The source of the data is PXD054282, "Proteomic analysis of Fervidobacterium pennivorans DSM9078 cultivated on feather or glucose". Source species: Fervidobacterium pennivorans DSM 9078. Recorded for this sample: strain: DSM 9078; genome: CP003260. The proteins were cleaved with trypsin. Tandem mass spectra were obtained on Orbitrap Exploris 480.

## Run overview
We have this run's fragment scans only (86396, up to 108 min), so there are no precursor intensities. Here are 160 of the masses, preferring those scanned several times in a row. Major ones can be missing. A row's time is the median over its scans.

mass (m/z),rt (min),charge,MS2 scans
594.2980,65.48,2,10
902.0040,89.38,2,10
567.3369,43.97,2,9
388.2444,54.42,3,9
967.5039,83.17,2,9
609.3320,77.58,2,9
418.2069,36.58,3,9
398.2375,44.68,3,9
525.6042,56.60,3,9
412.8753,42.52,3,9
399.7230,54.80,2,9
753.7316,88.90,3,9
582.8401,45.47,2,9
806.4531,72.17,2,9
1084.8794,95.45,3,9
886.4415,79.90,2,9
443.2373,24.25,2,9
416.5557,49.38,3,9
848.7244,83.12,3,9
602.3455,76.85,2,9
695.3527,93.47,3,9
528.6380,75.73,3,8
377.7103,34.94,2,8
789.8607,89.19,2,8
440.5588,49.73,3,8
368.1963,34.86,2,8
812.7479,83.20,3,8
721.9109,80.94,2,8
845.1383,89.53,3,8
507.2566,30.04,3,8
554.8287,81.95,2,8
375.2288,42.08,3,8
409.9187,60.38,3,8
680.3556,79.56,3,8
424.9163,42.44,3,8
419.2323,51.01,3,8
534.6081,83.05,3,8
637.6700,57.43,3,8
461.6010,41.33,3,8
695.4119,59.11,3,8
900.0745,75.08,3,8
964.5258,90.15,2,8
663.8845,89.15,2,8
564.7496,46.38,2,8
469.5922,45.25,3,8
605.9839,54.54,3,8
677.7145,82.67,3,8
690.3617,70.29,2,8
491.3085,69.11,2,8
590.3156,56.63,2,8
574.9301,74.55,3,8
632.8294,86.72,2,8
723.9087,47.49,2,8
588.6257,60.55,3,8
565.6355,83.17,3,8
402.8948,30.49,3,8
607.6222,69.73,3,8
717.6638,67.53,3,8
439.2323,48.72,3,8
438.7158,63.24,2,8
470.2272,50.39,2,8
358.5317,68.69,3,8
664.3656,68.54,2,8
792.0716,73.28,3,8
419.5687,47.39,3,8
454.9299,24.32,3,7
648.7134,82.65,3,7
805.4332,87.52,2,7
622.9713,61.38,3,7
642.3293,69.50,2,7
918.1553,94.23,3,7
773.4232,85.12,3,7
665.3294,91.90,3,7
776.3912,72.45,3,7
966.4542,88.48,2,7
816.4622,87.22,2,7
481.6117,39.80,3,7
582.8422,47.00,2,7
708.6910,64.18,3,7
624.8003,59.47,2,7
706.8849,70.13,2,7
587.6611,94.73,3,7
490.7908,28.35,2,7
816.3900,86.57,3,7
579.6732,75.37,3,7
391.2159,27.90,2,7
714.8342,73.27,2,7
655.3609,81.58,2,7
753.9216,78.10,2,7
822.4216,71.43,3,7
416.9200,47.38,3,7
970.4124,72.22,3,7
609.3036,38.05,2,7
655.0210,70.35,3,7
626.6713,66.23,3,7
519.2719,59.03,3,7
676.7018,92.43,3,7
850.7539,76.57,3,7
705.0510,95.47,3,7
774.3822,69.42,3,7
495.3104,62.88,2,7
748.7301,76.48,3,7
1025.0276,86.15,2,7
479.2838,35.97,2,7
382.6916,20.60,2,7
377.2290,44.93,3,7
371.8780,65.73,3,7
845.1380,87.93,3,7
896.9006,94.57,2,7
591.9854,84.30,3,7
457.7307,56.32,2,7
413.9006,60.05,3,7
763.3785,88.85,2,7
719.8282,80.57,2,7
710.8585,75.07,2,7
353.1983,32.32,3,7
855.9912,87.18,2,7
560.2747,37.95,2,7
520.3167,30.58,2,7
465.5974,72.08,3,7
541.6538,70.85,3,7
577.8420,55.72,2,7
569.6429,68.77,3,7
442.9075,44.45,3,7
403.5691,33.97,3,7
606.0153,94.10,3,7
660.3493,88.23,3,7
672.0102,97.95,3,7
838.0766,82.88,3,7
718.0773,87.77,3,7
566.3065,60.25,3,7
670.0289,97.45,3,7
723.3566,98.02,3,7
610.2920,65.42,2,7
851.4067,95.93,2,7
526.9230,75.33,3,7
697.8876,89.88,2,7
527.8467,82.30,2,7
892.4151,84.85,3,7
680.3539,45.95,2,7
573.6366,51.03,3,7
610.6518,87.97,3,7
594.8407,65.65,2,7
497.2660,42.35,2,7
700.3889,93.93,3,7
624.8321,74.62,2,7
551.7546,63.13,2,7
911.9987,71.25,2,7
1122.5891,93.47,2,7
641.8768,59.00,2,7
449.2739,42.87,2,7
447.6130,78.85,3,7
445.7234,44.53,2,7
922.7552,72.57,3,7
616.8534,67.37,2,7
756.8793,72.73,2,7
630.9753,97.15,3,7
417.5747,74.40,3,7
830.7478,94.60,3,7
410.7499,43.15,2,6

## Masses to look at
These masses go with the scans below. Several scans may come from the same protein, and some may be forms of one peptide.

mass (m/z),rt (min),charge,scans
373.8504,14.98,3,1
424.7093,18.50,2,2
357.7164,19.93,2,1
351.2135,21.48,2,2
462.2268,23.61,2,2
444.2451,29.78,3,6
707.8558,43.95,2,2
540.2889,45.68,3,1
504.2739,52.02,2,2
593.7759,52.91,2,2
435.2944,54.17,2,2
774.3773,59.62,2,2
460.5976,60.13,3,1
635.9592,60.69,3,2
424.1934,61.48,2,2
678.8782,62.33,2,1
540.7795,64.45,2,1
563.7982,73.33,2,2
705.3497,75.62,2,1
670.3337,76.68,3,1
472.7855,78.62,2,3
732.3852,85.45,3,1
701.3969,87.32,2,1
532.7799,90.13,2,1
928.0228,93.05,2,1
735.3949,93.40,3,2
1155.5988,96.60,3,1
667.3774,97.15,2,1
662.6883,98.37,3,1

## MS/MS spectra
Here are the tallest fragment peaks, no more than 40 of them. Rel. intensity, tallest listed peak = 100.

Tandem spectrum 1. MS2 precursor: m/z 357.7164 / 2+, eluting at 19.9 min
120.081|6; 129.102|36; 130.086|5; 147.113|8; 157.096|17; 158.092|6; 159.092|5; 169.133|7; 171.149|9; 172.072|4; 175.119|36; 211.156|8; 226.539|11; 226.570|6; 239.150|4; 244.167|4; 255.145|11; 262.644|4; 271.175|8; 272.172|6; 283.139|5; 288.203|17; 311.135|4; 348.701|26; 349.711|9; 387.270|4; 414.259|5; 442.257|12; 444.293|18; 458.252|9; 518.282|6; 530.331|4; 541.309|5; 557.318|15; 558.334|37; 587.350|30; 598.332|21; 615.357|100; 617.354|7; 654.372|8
Suggested sequence: VGNGVIR 99%
Interpreted peaks: 129.102 = a(2); 157.096 = b(2); 158.092 = y(1)-17; 172.072 = internal GN; 175.119 = y(1); 271.175 = y(2)-17; 288.203 = y(2); 311.135 = b(4)-17; 387.270 = y(3); 444.293 = y(4); 541.309 = y(5)-17; 558.334 = y(5); 598.332 = y(6)-17; 615.357 = y(6)

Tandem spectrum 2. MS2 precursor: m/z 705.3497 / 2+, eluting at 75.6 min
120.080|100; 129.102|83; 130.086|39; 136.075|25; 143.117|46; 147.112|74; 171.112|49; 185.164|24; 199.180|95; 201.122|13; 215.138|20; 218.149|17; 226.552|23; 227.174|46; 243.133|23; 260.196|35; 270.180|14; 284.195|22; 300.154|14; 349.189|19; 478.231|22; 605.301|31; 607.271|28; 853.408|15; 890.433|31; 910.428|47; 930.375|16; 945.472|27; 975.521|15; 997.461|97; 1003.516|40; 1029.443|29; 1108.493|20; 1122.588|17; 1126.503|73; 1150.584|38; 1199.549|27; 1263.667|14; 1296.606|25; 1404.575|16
Suggested sequence: LGIESGFVEEMAK 99%
Interpreted peaks: 120.080 = F immonium; 129.102 = y(1)-18; 130.086 = y(1)-17; 143.117 = a(2); 147.112 = y(1); 171.112 = b(2); 201.122 = y(2)-17; 215.138 = internal IE-28; 218.149 = y(2); 243.133 = internal IE; 284.195 = b(3); 300.154 = internal GIE; 349.189 = y(3); 478.231 = y(4); 607.271 = y(5); 853.408 = y(7); 910.428 = y(8); 997.461 = y(9); 1108.493 = y(10)-18; 1126.503 = y(10); 1296.606 = y(12)

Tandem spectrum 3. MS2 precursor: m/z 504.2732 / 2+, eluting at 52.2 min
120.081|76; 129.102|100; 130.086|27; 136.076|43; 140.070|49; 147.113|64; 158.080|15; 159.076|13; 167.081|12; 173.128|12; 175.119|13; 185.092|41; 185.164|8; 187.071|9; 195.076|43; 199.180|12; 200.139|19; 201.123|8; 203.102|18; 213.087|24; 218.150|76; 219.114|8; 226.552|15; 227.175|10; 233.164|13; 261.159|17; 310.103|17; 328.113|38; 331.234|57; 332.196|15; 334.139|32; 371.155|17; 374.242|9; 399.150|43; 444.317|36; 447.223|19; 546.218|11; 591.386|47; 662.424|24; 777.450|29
Suggested sequence: ETDAFIIAK 99%
Interpreted peaks: 120.081 = F immonium; 129.102 = y(1)-18; 130.086 = y(1)-17; 147.113 = y(1); 159.076 = internal DA-28; 187.071 = internal DA; 199.180 = internal II-28; 200.139 = y(2)-18; 201.123 = y(2)-17; 203.102 = a(2); 213.087 = b(2)-18; 218.150 = y(2); 219.114 = internal AF; 227.175 = internal II; 233.164 = internal FI-28; 261.159 = internal FI; 328.113 = b(3)-18; 331.234 = y(3); 332.196 = internal AFI; 334.139 = internal DAF; 374.242 = internal FII; 399.150 = b(4)-18; 444.317 = y(4); 447.223 = internal DAFI; 546.218 = b(5)-18; 591.386 = y(5); 662.424 = y(6); 777.450 = y(7)

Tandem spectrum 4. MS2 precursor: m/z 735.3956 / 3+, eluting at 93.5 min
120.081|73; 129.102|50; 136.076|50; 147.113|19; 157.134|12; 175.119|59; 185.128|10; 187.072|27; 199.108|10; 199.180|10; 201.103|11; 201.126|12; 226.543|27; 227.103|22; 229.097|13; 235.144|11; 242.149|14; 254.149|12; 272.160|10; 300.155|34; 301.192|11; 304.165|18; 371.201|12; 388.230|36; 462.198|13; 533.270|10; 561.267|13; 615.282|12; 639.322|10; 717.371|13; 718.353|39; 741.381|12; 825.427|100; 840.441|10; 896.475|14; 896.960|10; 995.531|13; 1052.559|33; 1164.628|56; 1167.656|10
Suggested sequence: EGLIPMLSAQPNIVHNMLAR 90%
Interpreted peaks: 175.119 = y(1); 187.072 = b(2); 272.160 = a(3); 300.155 = b(3); 717.371 = y(13)-17^2; 741.381 = y(6); 840.441 = y(7); 896.475 = y(16)^2; 1164.628 = y(10)

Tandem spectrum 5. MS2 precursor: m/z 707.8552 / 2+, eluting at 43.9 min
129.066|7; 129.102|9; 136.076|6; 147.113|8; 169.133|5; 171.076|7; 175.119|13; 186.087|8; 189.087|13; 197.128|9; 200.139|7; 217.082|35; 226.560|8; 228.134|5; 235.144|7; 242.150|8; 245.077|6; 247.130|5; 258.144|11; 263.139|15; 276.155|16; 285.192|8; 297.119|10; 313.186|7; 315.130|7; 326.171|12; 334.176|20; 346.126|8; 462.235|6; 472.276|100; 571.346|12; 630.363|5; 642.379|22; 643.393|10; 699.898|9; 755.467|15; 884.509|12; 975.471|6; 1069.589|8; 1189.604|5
Suggested sequence: TDEGQEIAVPVEK 99%
Interpreted peaks: 129.102 = y(1)-18; 147.113 = y(1); 169.133 = internal VP-28; 186.087 = internal GQ; 189.087 = a(2); 197.128 = internal VP; 217.082 = b(2); 245.077 = internal DE; 258.144 = y(2)-18; 276.155 = y(2); 297.119 = internal EGQ-18; 315.130 = internal EGQ; 326.171 = internal PVE; 346.126 = b(3); 472.276 = y(4); 571.346 = y(5); 642.379 = y(6); 755.467 = y(7); 884.509 = y(8); 1069.589 = y(10)

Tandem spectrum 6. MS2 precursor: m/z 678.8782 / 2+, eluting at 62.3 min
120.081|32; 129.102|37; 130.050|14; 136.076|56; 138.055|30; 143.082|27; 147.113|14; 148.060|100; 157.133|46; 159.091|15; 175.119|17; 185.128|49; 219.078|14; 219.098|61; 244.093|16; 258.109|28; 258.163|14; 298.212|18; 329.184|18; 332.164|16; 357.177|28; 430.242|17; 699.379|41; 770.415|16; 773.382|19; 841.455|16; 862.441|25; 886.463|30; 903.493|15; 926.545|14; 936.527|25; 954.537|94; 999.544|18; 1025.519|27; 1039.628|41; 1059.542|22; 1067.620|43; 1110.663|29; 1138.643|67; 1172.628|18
Suggested sequence: not identified

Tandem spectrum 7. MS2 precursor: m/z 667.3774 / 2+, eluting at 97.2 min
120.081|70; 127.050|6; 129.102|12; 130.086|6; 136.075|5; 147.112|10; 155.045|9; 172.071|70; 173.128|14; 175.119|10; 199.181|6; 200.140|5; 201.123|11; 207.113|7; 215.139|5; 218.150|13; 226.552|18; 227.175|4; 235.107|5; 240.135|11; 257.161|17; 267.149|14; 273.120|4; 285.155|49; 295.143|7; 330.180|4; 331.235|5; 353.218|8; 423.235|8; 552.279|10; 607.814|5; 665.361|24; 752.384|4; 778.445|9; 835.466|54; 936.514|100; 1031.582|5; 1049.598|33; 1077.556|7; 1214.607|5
Suggested sequence: GNLLTGIIEFTR 99%
Interpreted peaks: 120.081 = F immonium; 155.045 = b(2)-17; 172.071 = b(2); 175.119 = y(1); 199.181 = internal LL-28; 215.139 = internal LT; 227.175 = internal LL; 257.161 = a(3); 285.155 = b(3); 423.235 = y(3); 552.279 = y(4); 665.361 = y(5); 778.445 = y(6); 835.466 = y(7); 936.514 = y(8); 1031.582 = y(9)-18; 1049.598 = y(9)

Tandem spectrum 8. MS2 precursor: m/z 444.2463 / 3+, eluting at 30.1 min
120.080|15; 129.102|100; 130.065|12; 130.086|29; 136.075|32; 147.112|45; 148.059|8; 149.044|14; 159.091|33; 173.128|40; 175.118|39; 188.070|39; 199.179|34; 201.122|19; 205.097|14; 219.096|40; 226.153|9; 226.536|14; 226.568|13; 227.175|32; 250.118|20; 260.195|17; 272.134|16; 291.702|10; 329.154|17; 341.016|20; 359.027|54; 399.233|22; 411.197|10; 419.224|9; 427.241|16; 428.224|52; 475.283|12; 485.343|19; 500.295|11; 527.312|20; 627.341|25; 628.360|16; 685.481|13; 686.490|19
Suggested sequence: no peptide assigned

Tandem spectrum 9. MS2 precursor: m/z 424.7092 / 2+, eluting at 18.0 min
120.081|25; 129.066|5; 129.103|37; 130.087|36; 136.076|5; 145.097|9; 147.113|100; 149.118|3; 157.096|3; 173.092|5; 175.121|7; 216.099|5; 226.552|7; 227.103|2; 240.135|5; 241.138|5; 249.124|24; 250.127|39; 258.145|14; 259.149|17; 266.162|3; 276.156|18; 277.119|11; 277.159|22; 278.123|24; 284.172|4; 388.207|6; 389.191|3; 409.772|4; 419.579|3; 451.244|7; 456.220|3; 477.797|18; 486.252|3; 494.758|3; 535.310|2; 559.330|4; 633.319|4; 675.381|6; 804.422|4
Suggested sequence: TNFAMHK 95%
Interpreted peaks: 120.081 = F immonium; 129.103 = y(1)-18; 130.087 = y(1)-17; 147.113 = y(1); 216.099 = b(2); 266.162 = y(2)-18; 284.172 = y(2); 486.252 = y(4); 633.319 = y(5)

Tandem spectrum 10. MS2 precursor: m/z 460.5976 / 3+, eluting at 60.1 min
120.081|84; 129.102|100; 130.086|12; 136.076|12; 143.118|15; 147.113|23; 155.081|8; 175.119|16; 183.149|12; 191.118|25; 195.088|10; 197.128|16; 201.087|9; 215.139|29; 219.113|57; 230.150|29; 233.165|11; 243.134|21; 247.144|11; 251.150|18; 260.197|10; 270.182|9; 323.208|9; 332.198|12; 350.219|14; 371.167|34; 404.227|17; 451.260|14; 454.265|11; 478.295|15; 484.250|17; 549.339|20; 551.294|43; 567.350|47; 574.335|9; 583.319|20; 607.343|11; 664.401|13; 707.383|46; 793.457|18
Suggested sequence: GIKQFVGVFQTR 90%
Interpreted peaks: 120.081 = F immonium; 143.118 = a(2); 175.119 = y(1); 404.227 = y(3); 551.294 = y(4); 574.335 = b(5); 707.383 = y(6)

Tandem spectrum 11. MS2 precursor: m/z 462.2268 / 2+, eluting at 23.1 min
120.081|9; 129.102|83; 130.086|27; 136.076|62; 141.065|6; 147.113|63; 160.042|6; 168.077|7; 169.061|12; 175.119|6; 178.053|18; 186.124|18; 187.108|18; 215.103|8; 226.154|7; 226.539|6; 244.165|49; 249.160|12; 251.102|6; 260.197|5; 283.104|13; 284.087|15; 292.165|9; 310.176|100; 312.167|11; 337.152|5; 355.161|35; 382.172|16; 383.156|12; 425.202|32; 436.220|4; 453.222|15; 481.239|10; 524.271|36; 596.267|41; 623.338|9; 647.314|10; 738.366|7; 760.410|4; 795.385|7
Suggested sequence: QGDVVDYK 99%
Interpreted peaks: 129.102 = y(1)-18; 130.086 = y(1)-17; 136.076 = Y immonium; 147.113 = y(1); 168.077 = b(2)-18; 169.061 = b(2)-17; 187.108 = internal DV-28; 215.103 = internal DV; 283.104 = b(3)-18; 284.087 = b(3)-17; 292.165 = y(2)-18; 310.176 = y(2); 382.172 = b(4)-18; 383.156 = b(4)-17; 425.202 = y(3); 453.222 = precursor-18^2; 481.239 = b(5)-18; 524.271 = y(4); 596.267 = b(6)-18; 623.338 = y(5); 738.366 = y(6); 795.385 = y(7)

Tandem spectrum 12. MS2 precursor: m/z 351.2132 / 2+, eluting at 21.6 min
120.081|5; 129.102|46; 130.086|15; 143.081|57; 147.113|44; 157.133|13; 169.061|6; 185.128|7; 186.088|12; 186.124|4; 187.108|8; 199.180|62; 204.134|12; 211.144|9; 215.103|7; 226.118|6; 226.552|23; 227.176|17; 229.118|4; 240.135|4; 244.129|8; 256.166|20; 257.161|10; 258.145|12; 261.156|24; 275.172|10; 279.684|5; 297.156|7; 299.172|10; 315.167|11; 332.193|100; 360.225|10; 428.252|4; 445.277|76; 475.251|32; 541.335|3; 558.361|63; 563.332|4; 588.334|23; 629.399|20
Suggested sequence: ILAEAGK 85%
Interpreted peaks: 129.102 = y(1)-18; 130.086 = y(1)-17; 147.113 = y(1); 186.124 = y(2)-18; 187.108 = y(2)-17; 199.180 = a(2); 204.134 = y(2); 227.176 = b(2); 257.161 = y(3)-18; 258.145 = y(3)-17; 275.172 = y(3); 475.251 = y(5); 588.334 = y(6)
Further peaks fit a co-eluting peptide: AALIGQK [z=2] - 143.081 = b(2); 256.166 = b(3); 332.193 = y(3); 445.277 = y(4); 558.361 = y(5); 629.399 = y(6)

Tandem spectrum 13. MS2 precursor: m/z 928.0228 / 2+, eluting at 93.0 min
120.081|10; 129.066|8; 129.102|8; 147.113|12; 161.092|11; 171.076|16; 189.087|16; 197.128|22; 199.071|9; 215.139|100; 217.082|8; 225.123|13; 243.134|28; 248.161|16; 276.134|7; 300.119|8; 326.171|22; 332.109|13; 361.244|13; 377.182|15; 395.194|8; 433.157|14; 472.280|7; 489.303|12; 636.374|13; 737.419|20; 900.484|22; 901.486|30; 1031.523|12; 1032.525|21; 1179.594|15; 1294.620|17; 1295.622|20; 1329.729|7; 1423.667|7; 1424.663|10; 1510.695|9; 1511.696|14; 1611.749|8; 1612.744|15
Suggested sequence: IVALEGWNGVTVINTIR 60%
Interpreted peaks: 1329.729 = y(12)
Further peaks fit a co-eluting peptide: EITSEDFMYTFQLTK [z=2] - 147.113 = y(1); 243.134 = b(2); 248.161 = y(2); 361.244 = y(3); 489.303 = y(4); 636.374 = y(5); 737.419 = y(6); 900.484 = y(7); 1031.523 = y(8)

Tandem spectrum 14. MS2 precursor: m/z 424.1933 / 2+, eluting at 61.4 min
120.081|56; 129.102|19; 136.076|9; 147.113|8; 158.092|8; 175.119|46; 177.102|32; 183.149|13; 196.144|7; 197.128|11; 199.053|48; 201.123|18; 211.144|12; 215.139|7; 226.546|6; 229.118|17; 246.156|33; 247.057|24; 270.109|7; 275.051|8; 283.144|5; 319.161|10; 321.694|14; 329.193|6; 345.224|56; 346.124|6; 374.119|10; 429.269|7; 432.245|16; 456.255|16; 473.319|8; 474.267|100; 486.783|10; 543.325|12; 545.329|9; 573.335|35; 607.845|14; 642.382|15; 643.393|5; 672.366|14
Suggested sequence: no reliable match

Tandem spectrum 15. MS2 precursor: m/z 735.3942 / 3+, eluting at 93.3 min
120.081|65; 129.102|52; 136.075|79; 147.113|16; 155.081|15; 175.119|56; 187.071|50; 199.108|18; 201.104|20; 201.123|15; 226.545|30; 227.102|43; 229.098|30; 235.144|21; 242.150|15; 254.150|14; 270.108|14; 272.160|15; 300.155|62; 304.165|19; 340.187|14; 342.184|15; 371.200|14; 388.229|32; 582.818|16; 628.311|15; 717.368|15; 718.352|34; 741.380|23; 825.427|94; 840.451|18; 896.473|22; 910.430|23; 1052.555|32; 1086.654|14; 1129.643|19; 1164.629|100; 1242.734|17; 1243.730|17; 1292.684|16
The same precursor as scan 4 and at about the same time. Shared peaks include scan 4's b(2), b(3), y(1), y(6), y(7), y(10) and y(16)^2.
Suggested sequence: EGLIPMLSAQPNIVHNMLAR 90%
Interpreted peaks: 175.119 = y(1); 187.071 = b(2); 272.160 = a(3); 300.155 = b(3); 342.184 = internal IPM; 582.818 = y(10)^2; 628.311 = internal PMLSAQ; 717.368 = y(13)-17^2; 741.380 = y(6); 840.451 = y(7); 896.473 = y(16)^2; 1164.629 = y(10); 1292.684 = y(11)

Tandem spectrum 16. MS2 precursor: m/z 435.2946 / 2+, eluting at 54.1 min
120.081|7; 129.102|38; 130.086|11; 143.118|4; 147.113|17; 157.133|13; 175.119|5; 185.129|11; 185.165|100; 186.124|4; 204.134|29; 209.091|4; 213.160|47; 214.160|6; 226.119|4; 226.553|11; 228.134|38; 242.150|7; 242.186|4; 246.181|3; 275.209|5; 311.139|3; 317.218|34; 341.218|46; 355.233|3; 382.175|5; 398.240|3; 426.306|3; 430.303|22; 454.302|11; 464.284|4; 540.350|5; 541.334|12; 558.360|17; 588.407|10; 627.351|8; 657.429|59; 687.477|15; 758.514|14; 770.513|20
Suggested sequence: VLVQIIGK 99%
Interpreted peaks: 129.102 = y(1)-18; 130.086 = y(1)-17; 147.113 = y(1); 185.165 = a(2); 186.124 = y(2)-18; 204.134 = y(2); 213.160 = b(2); 214.160 = b(2) M+1; 228.134 = internal VQ; 242.150 = internal QI; 317.218 = y(3); 341.218 = internal LVQ; 355.233 = internal QII; 430.303 = y(4); 454.302 = internal LVQI; 541.334 = y(5)-17; 558.360 = y(5); 657.429 = y(6); 770.513 = y(7)

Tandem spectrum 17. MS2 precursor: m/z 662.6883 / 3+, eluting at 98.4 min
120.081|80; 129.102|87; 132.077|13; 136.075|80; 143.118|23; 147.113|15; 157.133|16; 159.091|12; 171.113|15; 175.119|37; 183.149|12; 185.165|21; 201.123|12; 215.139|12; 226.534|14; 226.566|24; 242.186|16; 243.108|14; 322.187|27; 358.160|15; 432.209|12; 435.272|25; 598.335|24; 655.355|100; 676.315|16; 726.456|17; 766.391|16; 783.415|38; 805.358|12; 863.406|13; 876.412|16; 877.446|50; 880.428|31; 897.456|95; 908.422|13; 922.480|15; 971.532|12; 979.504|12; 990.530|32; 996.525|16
Suggested sequence: LKFMLEDLVNQGYIFR 98%
Interpreted peaks: 120.081 = F immonium; 136.075 = Y immonium; 175.119 = y(1); 242.186 = b(2); 243.108 = internal NQ; 322.187 = y(2); 358.160 = internal LED; 435.272 = y(3); 598.335 = y(4); 655.355 = y(5); 766.391 = y(6)-17; 783.415 = y(6); 877.446 = b(7); 880.428 = y(7)-17; 897.456 = y(7); 979.504 = y(8)-17; 990.530 = b(8); 996.525 = y(8)

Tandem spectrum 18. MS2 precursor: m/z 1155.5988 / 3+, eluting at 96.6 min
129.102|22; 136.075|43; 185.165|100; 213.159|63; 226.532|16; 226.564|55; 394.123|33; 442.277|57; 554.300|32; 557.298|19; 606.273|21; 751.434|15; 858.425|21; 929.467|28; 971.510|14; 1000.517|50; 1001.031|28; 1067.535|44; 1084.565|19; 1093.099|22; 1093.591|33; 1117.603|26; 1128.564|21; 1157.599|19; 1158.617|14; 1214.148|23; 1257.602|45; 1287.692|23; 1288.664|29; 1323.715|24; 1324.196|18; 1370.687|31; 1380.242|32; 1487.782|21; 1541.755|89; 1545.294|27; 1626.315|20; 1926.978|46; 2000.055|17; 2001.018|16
Suggested sequence: LVYDDVNAFLEGKPEGDKLKDLAEHIYLMK selected as M+1 90%
Interpreted peaks: 129.102 = y(1)-18; 136.075 = Y immonium; 185.165 = a(2); 213.159 = b(2); 394.123 = internal YDD; 554.300 = y(4); 606.273 = b(5); 1000.517 = y(17)^2; 1084.565 = y(19)-17^2; 1093.099 = y(19)^2; 1093.591 = y(19)^2 M+1; 1117.603 = y(9); 1157.599 = y(20)^2; 1214.148 = y(21)^2; 1287.692 = y(22)^2; 1380.242 = y(24)^2; 1626.315 = y(28)^2; 2000.055 = y(17)

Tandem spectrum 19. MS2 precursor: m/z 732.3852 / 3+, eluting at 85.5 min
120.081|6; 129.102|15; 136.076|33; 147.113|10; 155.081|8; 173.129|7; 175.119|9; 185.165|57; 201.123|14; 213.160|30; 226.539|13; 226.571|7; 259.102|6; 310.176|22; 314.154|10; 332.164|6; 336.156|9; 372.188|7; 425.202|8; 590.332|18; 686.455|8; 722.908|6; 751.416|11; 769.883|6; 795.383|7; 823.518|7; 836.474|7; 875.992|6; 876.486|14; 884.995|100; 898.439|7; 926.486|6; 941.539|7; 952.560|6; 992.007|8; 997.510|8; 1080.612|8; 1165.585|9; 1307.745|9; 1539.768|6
Relative to scan 11, the neutral mass is about 1271.69 Da heavier. Shared peaks include that scan's y(1), y(2), y(3) and y(7).
Suggested sequence: LVMSLIMEINKQGDVVDYK 90%
Interpreted peaks: 129.102 = y(1)-18; 136.076 = Y immonium; 147.113 = y(1); 185.165 = a(2); 213.160 = b(2); 310.176 = y(2); 314.154 = internal MSL-18; 332.164 = internal MSL; 425.202 = y(3); 769.883 = y(13)^2; 795.383 = y(7); 926.486 = y(16)^2; 992.007 = y(17)^2; 1165.585 = y(10)

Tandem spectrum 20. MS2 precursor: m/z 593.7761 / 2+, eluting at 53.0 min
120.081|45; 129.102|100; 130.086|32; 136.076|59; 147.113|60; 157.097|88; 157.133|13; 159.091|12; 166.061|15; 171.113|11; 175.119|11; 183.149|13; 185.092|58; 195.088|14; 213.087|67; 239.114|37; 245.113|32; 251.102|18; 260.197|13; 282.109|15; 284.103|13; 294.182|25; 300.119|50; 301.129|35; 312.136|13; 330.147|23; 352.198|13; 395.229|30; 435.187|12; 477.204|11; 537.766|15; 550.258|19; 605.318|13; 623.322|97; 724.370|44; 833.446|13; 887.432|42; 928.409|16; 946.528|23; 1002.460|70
Suggested sequence: SPDYTPMTFK 99%
Interpreted peaks: 120.081 = F immonium; 129.102 = y(1)-18; 130.086 = y(1)-17; 136.076 = Y immonium; 147.113 = y(1); 157.097 = a(2); 185.092 = b(2); 213.087 = internal PD; 282.109 = b(3)-18; 294.182 = y(2); 300.119 = b(3); 312.136 = internal TPM-18; 330.147 = internal TPM; 395.229 = y(3); 550.258 = y(9)^2; 605.318 = y(5)-18; 623.322 = y(5); 724.370 = y(6); 887.432 = y(7); 1002.460 = y(8)

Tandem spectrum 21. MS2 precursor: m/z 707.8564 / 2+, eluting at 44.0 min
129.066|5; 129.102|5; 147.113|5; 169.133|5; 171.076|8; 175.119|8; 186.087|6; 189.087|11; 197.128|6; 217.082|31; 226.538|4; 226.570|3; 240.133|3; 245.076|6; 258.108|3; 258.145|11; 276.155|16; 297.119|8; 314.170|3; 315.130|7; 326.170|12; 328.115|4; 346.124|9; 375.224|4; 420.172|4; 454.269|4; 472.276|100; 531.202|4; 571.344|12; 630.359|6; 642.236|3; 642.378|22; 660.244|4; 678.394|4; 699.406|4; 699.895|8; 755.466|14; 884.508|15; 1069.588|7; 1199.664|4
The same precursor as scan 5 and at about the same time. Shared peaks include scan 5's y(1), y(2), y(4), y(5), y(6), y(7), y(8) and y(10).
Suggested sequence: TDEGQEIAVPVEK 99%
Interpreted peaks: 129.102 = y(1)-18; 147.113 = y(1); 169.133 = internal VP-28; 186.087 = internal GQ; 189.087 = a(2); 197.128 = internal VP; 217.082 = b(2); 245.076 = internal DE; 258.108 = internal QE; 258.145 = y(2)-18; 276.155 = y(2); 297.119 = internal EGQ-18; 314.170 = internal EIA; 315.130 = internal EGQ; 326.170 = internal PVE; 328.115 = b(3)-18; 346.124 = b(3); 375.224 = y(3); 454.269 = y(4)-18; 472.276 = y(4); 531.202 = b(5); 571.344 = y(5); 642.236 = b(6)-18; 642.378 = y(6); 660.244 = b(6); 755.466 = y(7); 884.508 = y(8); 1069.588 = y(10)

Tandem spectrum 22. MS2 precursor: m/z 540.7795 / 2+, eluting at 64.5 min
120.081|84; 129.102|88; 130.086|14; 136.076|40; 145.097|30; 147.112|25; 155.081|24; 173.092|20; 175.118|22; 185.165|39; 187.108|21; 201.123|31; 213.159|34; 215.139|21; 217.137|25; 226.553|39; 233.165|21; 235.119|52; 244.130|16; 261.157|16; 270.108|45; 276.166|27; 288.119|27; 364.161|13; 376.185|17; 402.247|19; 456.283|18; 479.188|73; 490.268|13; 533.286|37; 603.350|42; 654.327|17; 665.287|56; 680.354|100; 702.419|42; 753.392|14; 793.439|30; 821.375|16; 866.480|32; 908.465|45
Suggested sequence: ATDIFMINR 99%
Interpreted peaks: 120.081 = F immonium; 145.097 = a(2); 155.081 = b(2)-18; 173.092 = b(2); 175.118 = y(1); 270.108 = b(3)-18; 288.119 = b(3); 376.185 = internal DIF; 402.247 = y(3); 533.286 = y(4); 680.354 = y(5); 793.439 = y(6); 908.465 = y(7)

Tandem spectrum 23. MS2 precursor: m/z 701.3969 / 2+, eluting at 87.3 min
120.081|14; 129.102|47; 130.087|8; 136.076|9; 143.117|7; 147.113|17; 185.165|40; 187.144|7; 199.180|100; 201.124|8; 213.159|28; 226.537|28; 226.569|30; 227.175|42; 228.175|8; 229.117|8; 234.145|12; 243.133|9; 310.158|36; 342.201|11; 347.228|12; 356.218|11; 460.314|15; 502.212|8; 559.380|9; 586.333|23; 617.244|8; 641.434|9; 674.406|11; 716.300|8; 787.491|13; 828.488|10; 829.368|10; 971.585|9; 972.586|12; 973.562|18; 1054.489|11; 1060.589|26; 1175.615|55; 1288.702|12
Suggested sequence: ILDSGELDVLLSK 99%
Interpreted peaks: 129.102 = y(1)-18; 130.087 = y(1)-17; 147.113 = y(1); 185.165 = internal VL-28; 199.180 = a(2); 201.124 = internal LS; 213.159 = internal VL; 227.175 = b(2); 229.117 = internal LD; 234.145 = y(2); 243.133 = internal EL; 342.201 = b(3); 347.228 = y(3); 460.314 = y(4); 559.380 = y(5); 674.406 = y(6); 787.491 = y(7); 973.562 = y(9); 1060.589 = y(10); 1175.615 = y(11); 1288.702 = y(12)

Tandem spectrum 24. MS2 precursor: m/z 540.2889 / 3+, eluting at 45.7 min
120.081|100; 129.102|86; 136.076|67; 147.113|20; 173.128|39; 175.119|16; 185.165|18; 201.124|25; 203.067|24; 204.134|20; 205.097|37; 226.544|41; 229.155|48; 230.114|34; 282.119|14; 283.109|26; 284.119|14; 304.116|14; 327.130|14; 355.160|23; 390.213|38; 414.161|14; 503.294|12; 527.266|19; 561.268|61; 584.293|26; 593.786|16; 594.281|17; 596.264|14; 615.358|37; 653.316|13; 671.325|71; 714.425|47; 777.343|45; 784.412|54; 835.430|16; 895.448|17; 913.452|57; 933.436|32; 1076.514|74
Suggested sequence: QGDVVDYKVGNGVIR 90%
Interpreted peaks: 136.076 = Y immonium; 175.119 = y(1); 503.294 = y(9)^2; 596.264 = b(6)-18; 615.358 = y(6); 714.425 = y(7); 777.343 = b(7)
Further peaks fit a co-eluting peptide: ISDTQYEISGHWGK [z=3] - 147.113 = y(1); 201.124 = b(2); 204.134 = y(2); 390.213 = y(3); 584.293 = y(5); 671.325 = y(6); 784.412 = y(7); 913.452 = y(8); 1076.514 = y(9)

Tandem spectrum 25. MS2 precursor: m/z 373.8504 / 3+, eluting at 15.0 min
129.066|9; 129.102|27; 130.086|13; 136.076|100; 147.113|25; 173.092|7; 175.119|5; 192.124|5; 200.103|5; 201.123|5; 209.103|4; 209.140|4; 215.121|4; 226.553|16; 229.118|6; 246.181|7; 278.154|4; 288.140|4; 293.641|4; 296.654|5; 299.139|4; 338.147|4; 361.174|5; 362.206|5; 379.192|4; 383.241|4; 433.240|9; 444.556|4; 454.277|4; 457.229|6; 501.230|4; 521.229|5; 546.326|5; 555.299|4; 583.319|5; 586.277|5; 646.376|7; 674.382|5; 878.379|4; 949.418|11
Suggested sequence: TNFAMHKDR 90%
Interpreted peaks: 175.119 = y(1); 278.154 = y(4)^2; 379.192 = y(6)^2; 501.230 = y(8)-17^2; 555.299 = y(4)
Further peaks fit a co-eluting peptide: AGALAGASK [z=2] - 129.066 = b(2); 147.113 = y(1); 200.103 = b(3); 362.206 = y(4); 433.240 = y(5); 546.326 = y(6); 674.382 = y(8)

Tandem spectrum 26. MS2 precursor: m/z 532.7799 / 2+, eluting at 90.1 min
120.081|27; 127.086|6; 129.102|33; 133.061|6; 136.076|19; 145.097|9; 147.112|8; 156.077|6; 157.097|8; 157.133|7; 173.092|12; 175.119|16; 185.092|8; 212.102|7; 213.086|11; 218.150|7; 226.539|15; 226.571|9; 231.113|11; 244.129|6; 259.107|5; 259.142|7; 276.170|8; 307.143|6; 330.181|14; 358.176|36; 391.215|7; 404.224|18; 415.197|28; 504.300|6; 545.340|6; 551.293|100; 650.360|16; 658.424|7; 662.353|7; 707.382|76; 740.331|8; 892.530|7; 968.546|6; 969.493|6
Relative to scan 10, the neutral mass is about 315.23 Da lighter. Recurring here: that scan's y(1), y(3), y(4) and y(6). Shifted by that mass: scan 10's b(5) to 259.107 (b(2) here).
Suggested sequence: (pyro)-QFVGVFQTR 99%
Interpreted peaks: 120.081 = F immonium; 129.102 = internal VG-28; 157.097 = internal VG; 175.119 = y(1); 231.113 = a(2); 259.107 = b(2); 259.142 = y(2)-17; 330.181 = a(3); 358.176 = b(3); 404.224 = y(3); 415.197 = b(4); 551.293 = y(4); 650.360 = y(5); 707.382 = y(6)

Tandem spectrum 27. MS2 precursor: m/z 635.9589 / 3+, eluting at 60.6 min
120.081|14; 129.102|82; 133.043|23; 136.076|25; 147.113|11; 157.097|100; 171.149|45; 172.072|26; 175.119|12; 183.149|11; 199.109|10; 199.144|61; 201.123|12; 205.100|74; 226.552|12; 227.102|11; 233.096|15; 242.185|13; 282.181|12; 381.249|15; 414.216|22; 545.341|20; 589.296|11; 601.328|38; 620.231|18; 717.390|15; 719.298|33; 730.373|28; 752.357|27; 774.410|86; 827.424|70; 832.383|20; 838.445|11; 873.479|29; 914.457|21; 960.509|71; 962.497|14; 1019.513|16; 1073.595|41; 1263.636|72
Suggested sequence: none found

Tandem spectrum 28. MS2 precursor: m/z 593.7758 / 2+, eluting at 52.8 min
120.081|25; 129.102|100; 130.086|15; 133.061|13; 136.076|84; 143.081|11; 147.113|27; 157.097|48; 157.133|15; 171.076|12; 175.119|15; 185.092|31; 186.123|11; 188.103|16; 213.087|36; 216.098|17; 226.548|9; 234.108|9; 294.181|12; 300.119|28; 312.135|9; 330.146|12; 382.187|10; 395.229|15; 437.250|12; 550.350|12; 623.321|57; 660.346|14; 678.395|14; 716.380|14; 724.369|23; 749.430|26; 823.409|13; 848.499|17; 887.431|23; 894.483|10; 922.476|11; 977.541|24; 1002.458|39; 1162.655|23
Same precursor as scan 20 and at about the same time. The peaks in common include that scan's b(3), y(1), y(2), y(3), y(5), y(6), y(7) and y(8).
Suggested sequence: SPDYTPMTFK 99%
Interpreted peaks: 120.081 = F immonium; 129.102 = y(1)-18; 130.086 = y(1)-17; 136.076 = Y immonium; 147.113 = y(1); 157.097 = a(2); 185.092 = b(2); 213.087 = internal PD; 294.181 = y(2); 300.119 = b(3); 312.135 = internal TPM-18; 330.146 = internal TPM; 395.229 = y(3); 623.321 = y(5); 724.369 = y(6); 887.431 = y(7); 1002.458 = y(8)
Further peaks fit a co-eluting peptide: NTGNMVGKEVAQIYVR [z=3] - 175.119 = y(1); 216.098 = b(2); 437.250 = y(3); 678.395 = y(5); 749.430 = y(6); 848.499 = y(7); 977.541 = y(8); 1162.655 = y(10)

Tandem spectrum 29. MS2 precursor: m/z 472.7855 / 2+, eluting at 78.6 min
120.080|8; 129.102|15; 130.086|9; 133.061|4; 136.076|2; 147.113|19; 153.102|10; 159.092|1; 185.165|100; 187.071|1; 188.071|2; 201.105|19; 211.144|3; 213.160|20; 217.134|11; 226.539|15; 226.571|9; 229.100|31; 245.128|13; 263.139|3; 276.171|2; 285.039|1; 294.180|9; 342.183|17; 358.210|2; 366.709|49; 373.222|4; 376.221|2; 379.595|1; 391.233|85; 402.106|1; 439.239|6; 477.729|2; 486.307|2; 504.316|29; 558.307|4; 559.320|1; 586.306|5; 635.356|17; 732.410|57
Suggested sequence: VIPMLPFK 99%
Interpreted peaks: 120.080 = F immonium; 129.102 = y(1)-18; 130.086 = y(1)-17; 147.113 = y(1); 185.165 = a(2); 201.105 = internal PM-28; 211.144 = internal IP; 213.160 = b(2); 217.134 = internal PF-28; 229.100 = internal PM; 245.128 = internal PF; 276.171 = y(2)-18; 294.180 = y(2); 342.183 = internal IPM; 358.210 = internal LPF; 366.709 = y(6)^2; 373.222 = y(3)-18; 391.233 = y(3); 439.239 = internal PMLP; 486.307 = y(4)-18; 504.316 = y(4); 586.306 = internal PMLPF; 635.356 = y(5); 732.410 = y(6)

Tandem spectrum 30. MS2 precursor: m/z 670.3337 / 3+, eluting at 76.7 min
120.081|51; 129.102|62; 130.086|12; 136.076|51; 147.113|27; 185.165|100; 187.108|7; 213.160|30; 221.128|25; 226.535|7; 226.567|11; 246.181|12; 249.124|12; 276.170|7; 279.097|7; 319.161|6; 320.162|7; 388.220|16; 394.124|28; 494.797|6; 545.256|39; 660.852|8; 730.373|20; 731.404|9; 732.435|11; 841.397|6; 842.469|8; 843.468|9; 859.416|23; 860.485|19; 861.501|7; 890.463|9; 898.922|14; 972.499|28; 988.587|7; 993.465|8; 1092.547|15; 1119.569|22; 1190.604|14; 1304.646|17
Suggested sequence: LVYDDVNAFLEGKPEGDK 99%
Interpreted peaks: 120.081 = F immonium; 129.102 = y(1)-18; 130.086 = y(1)-17; 136.076 = Y immonium; 147.113 = y(1); 185.165 = a(2); 213.160 = b(2); 279.097 = internal YD; 319.161 = y(3); 394.124 = internal YDD; 545.256 = y(5); 730.373 = y(7); 841.397 = y(8)-18; 859.416 = y(8); 898.922 = y(16)^2; 972.499 = y(9); 1119.569 = y(10); 1190.604 = y(11); 1304.646 = y(12)

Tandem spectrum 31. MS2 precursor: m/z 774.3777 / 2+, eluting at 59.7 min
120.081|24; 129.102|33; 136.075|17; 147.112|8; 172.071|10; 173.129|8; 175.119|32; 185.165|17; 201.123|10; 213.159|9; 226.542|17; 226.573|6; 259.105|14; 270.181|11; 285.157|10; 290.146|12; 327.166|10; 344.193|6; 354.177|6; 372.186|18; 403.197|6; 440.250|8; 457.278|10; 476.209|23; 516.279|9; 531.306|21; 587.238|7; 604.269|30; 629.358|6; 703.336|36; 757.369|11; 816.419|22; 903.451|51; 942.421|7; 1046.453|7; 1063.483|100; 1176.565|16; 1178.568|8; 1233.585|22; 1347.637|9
Suggested sequence: LSNGLC(cam)SLVQGEDR 99%
Interpreted peaks: 172.071 = internal NG; 173.129 = a(2); 175.119 = y(1); 185.165 = internal LV-28; 201.123 = b(2); 213.159 = internal LV; 259.105 = internal SNG; 285.157 = internal NGL; 290.146 = y(2); 344.193 = a(4); 354.177 = b(4)-18; 372.186 = b(4); 476.209 = y(4); 587.238 = y(5)-17; 604.269 = y(5); 703.336 = y(6); 816.419 = y(7); 903.451 = y(8); 1046.453 = y(9)-17; 1063.483 = y(9); 1176.565 = y(10); 1233.585 = y(11); 1347.637 = y(12)

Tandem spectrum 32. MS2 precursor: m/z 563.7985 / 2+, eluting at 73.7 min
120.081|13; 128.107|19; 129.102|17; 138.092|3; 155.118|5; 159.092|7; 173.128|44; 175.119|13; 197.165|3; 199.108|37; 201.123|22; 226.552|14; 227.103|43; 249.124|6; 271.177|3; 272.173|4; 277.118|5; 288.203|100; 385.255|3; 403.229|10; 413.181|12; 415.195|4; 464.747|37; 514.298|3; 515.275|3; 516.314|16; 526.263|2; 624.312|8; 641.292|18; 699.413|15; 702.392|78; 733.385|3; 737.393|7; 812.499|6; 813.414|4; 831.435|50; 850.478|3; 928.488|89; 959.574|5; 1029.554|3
Suggested sequence: EFLLSTNFR 90%
Interpreted peaks: 120.081 = F immonium; 175.119 = y(1); 249.124 = a(2); 277.118 = b(2); 624.312 = y(5); 737.393 = y(6); 850.478 = y(7)

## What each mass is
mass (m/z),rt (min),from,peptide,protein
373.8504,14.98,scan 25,TNFAMHKDR,rnr
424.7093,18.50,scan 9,TNFAMHK,rnr
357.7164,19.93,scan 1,VGNGVIR,rnr
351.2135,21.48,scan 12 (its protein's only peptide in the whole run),ILAEAGK,glf (rests on one peptide)
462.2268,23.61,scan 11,QGDVVDYK,rnr
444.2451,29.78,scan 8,unlabelled,-
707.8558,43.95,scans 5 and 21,TDEGQEIAVPVEK,rnr
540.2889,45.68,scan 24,QGDVVDYKVGNGVIR,rnr
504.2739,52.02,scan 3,ETDAFIIAK,Dihydroorotate dehydrogenase family protein (H9UBR3)
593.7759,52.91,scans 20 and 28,SPDYTPMTFK,rnr
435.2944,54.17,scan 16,VLVQIIGK,rnr
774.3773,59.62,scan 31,LSNGLC(cam)SLVQGEDR,rnr
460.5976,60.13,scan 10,GIKQFVGVFQTR,rnr
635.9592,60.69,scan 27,unlabelled,-
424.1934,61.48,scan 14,unlabelled,-
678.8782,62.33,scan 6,unlabelled,-
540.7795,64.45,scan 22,ATDIFMINR,Dihydroorotate dehydrogenase family protein (H9UBR3)
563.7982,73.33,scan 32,EFLLSTNFR,protein acetyllysine N-acetyltransferase (H9UAT8)
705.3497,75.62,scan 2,LGIESGFVEEMAK,Dihydroorotate dehydrogenase family protein (H9UBR3)
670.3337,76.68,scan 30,LVYDDVNAFLEGKPEGDK,rnr
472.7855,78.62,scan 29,VIPMLPFK,rnr
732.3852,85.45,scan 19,LVMSLIMEINKQGDVVDYK,rnr
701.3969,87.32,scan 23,ILDSGELDVLLSK,Dihydroorotate dehydrogenase family protein (H9UBR3)
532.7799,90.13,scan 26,(pyro)-QFVGVFQTR,rnr
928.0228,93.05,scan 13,IVALEGWNGVTVINTIR (uncertain),"Dihydroorotate dehydrogenase family protein (H9UBR3), if the peptide is right"
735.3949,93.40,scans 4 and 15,EGLIPMLSAQPNIVHNMLAR,protein acetyllysine N-acetyltransferase (H9UAT8)
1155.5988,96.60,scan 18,LVYDDVNAFLEGKPEGDKLKDLAEHIYLMK selected as M+1,rnr
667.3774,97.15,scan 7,GNLLTGIIEFTR,rnr
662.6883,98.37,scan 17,LKFMLEDLVNQGYIFR,rnr

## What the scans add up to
- Scans 1, 5, 7, 9, 10, 11, 16, 17, 18, 19, 20, 21, 24, 25, 26, 28, 29, 30 and 31: 17 peptides of Ribonuclease R (rnr, H9UB40). These scans cover residues 13-22, 39-54, 65-76, 85-114, 130-141, 311-358 and 363-392 of its 766 residues.
- Scans 2, 3, 22 and 23: 4 peptides of Dihydroorotate dehydrogenase family protein (Ferpe_0840, H9UBR3). These scans cover residues 59-67, 81-93 and 158-179 of its 289 residues. Scan 13 may belong here too.
- Scans 4, 15 and 32: 2 peptides of protein acetyllysine N-acetyltransferase (Ferpe_0493, H9UAT8). These scans cover residues 70-89 and 144-152 of its 252 residues.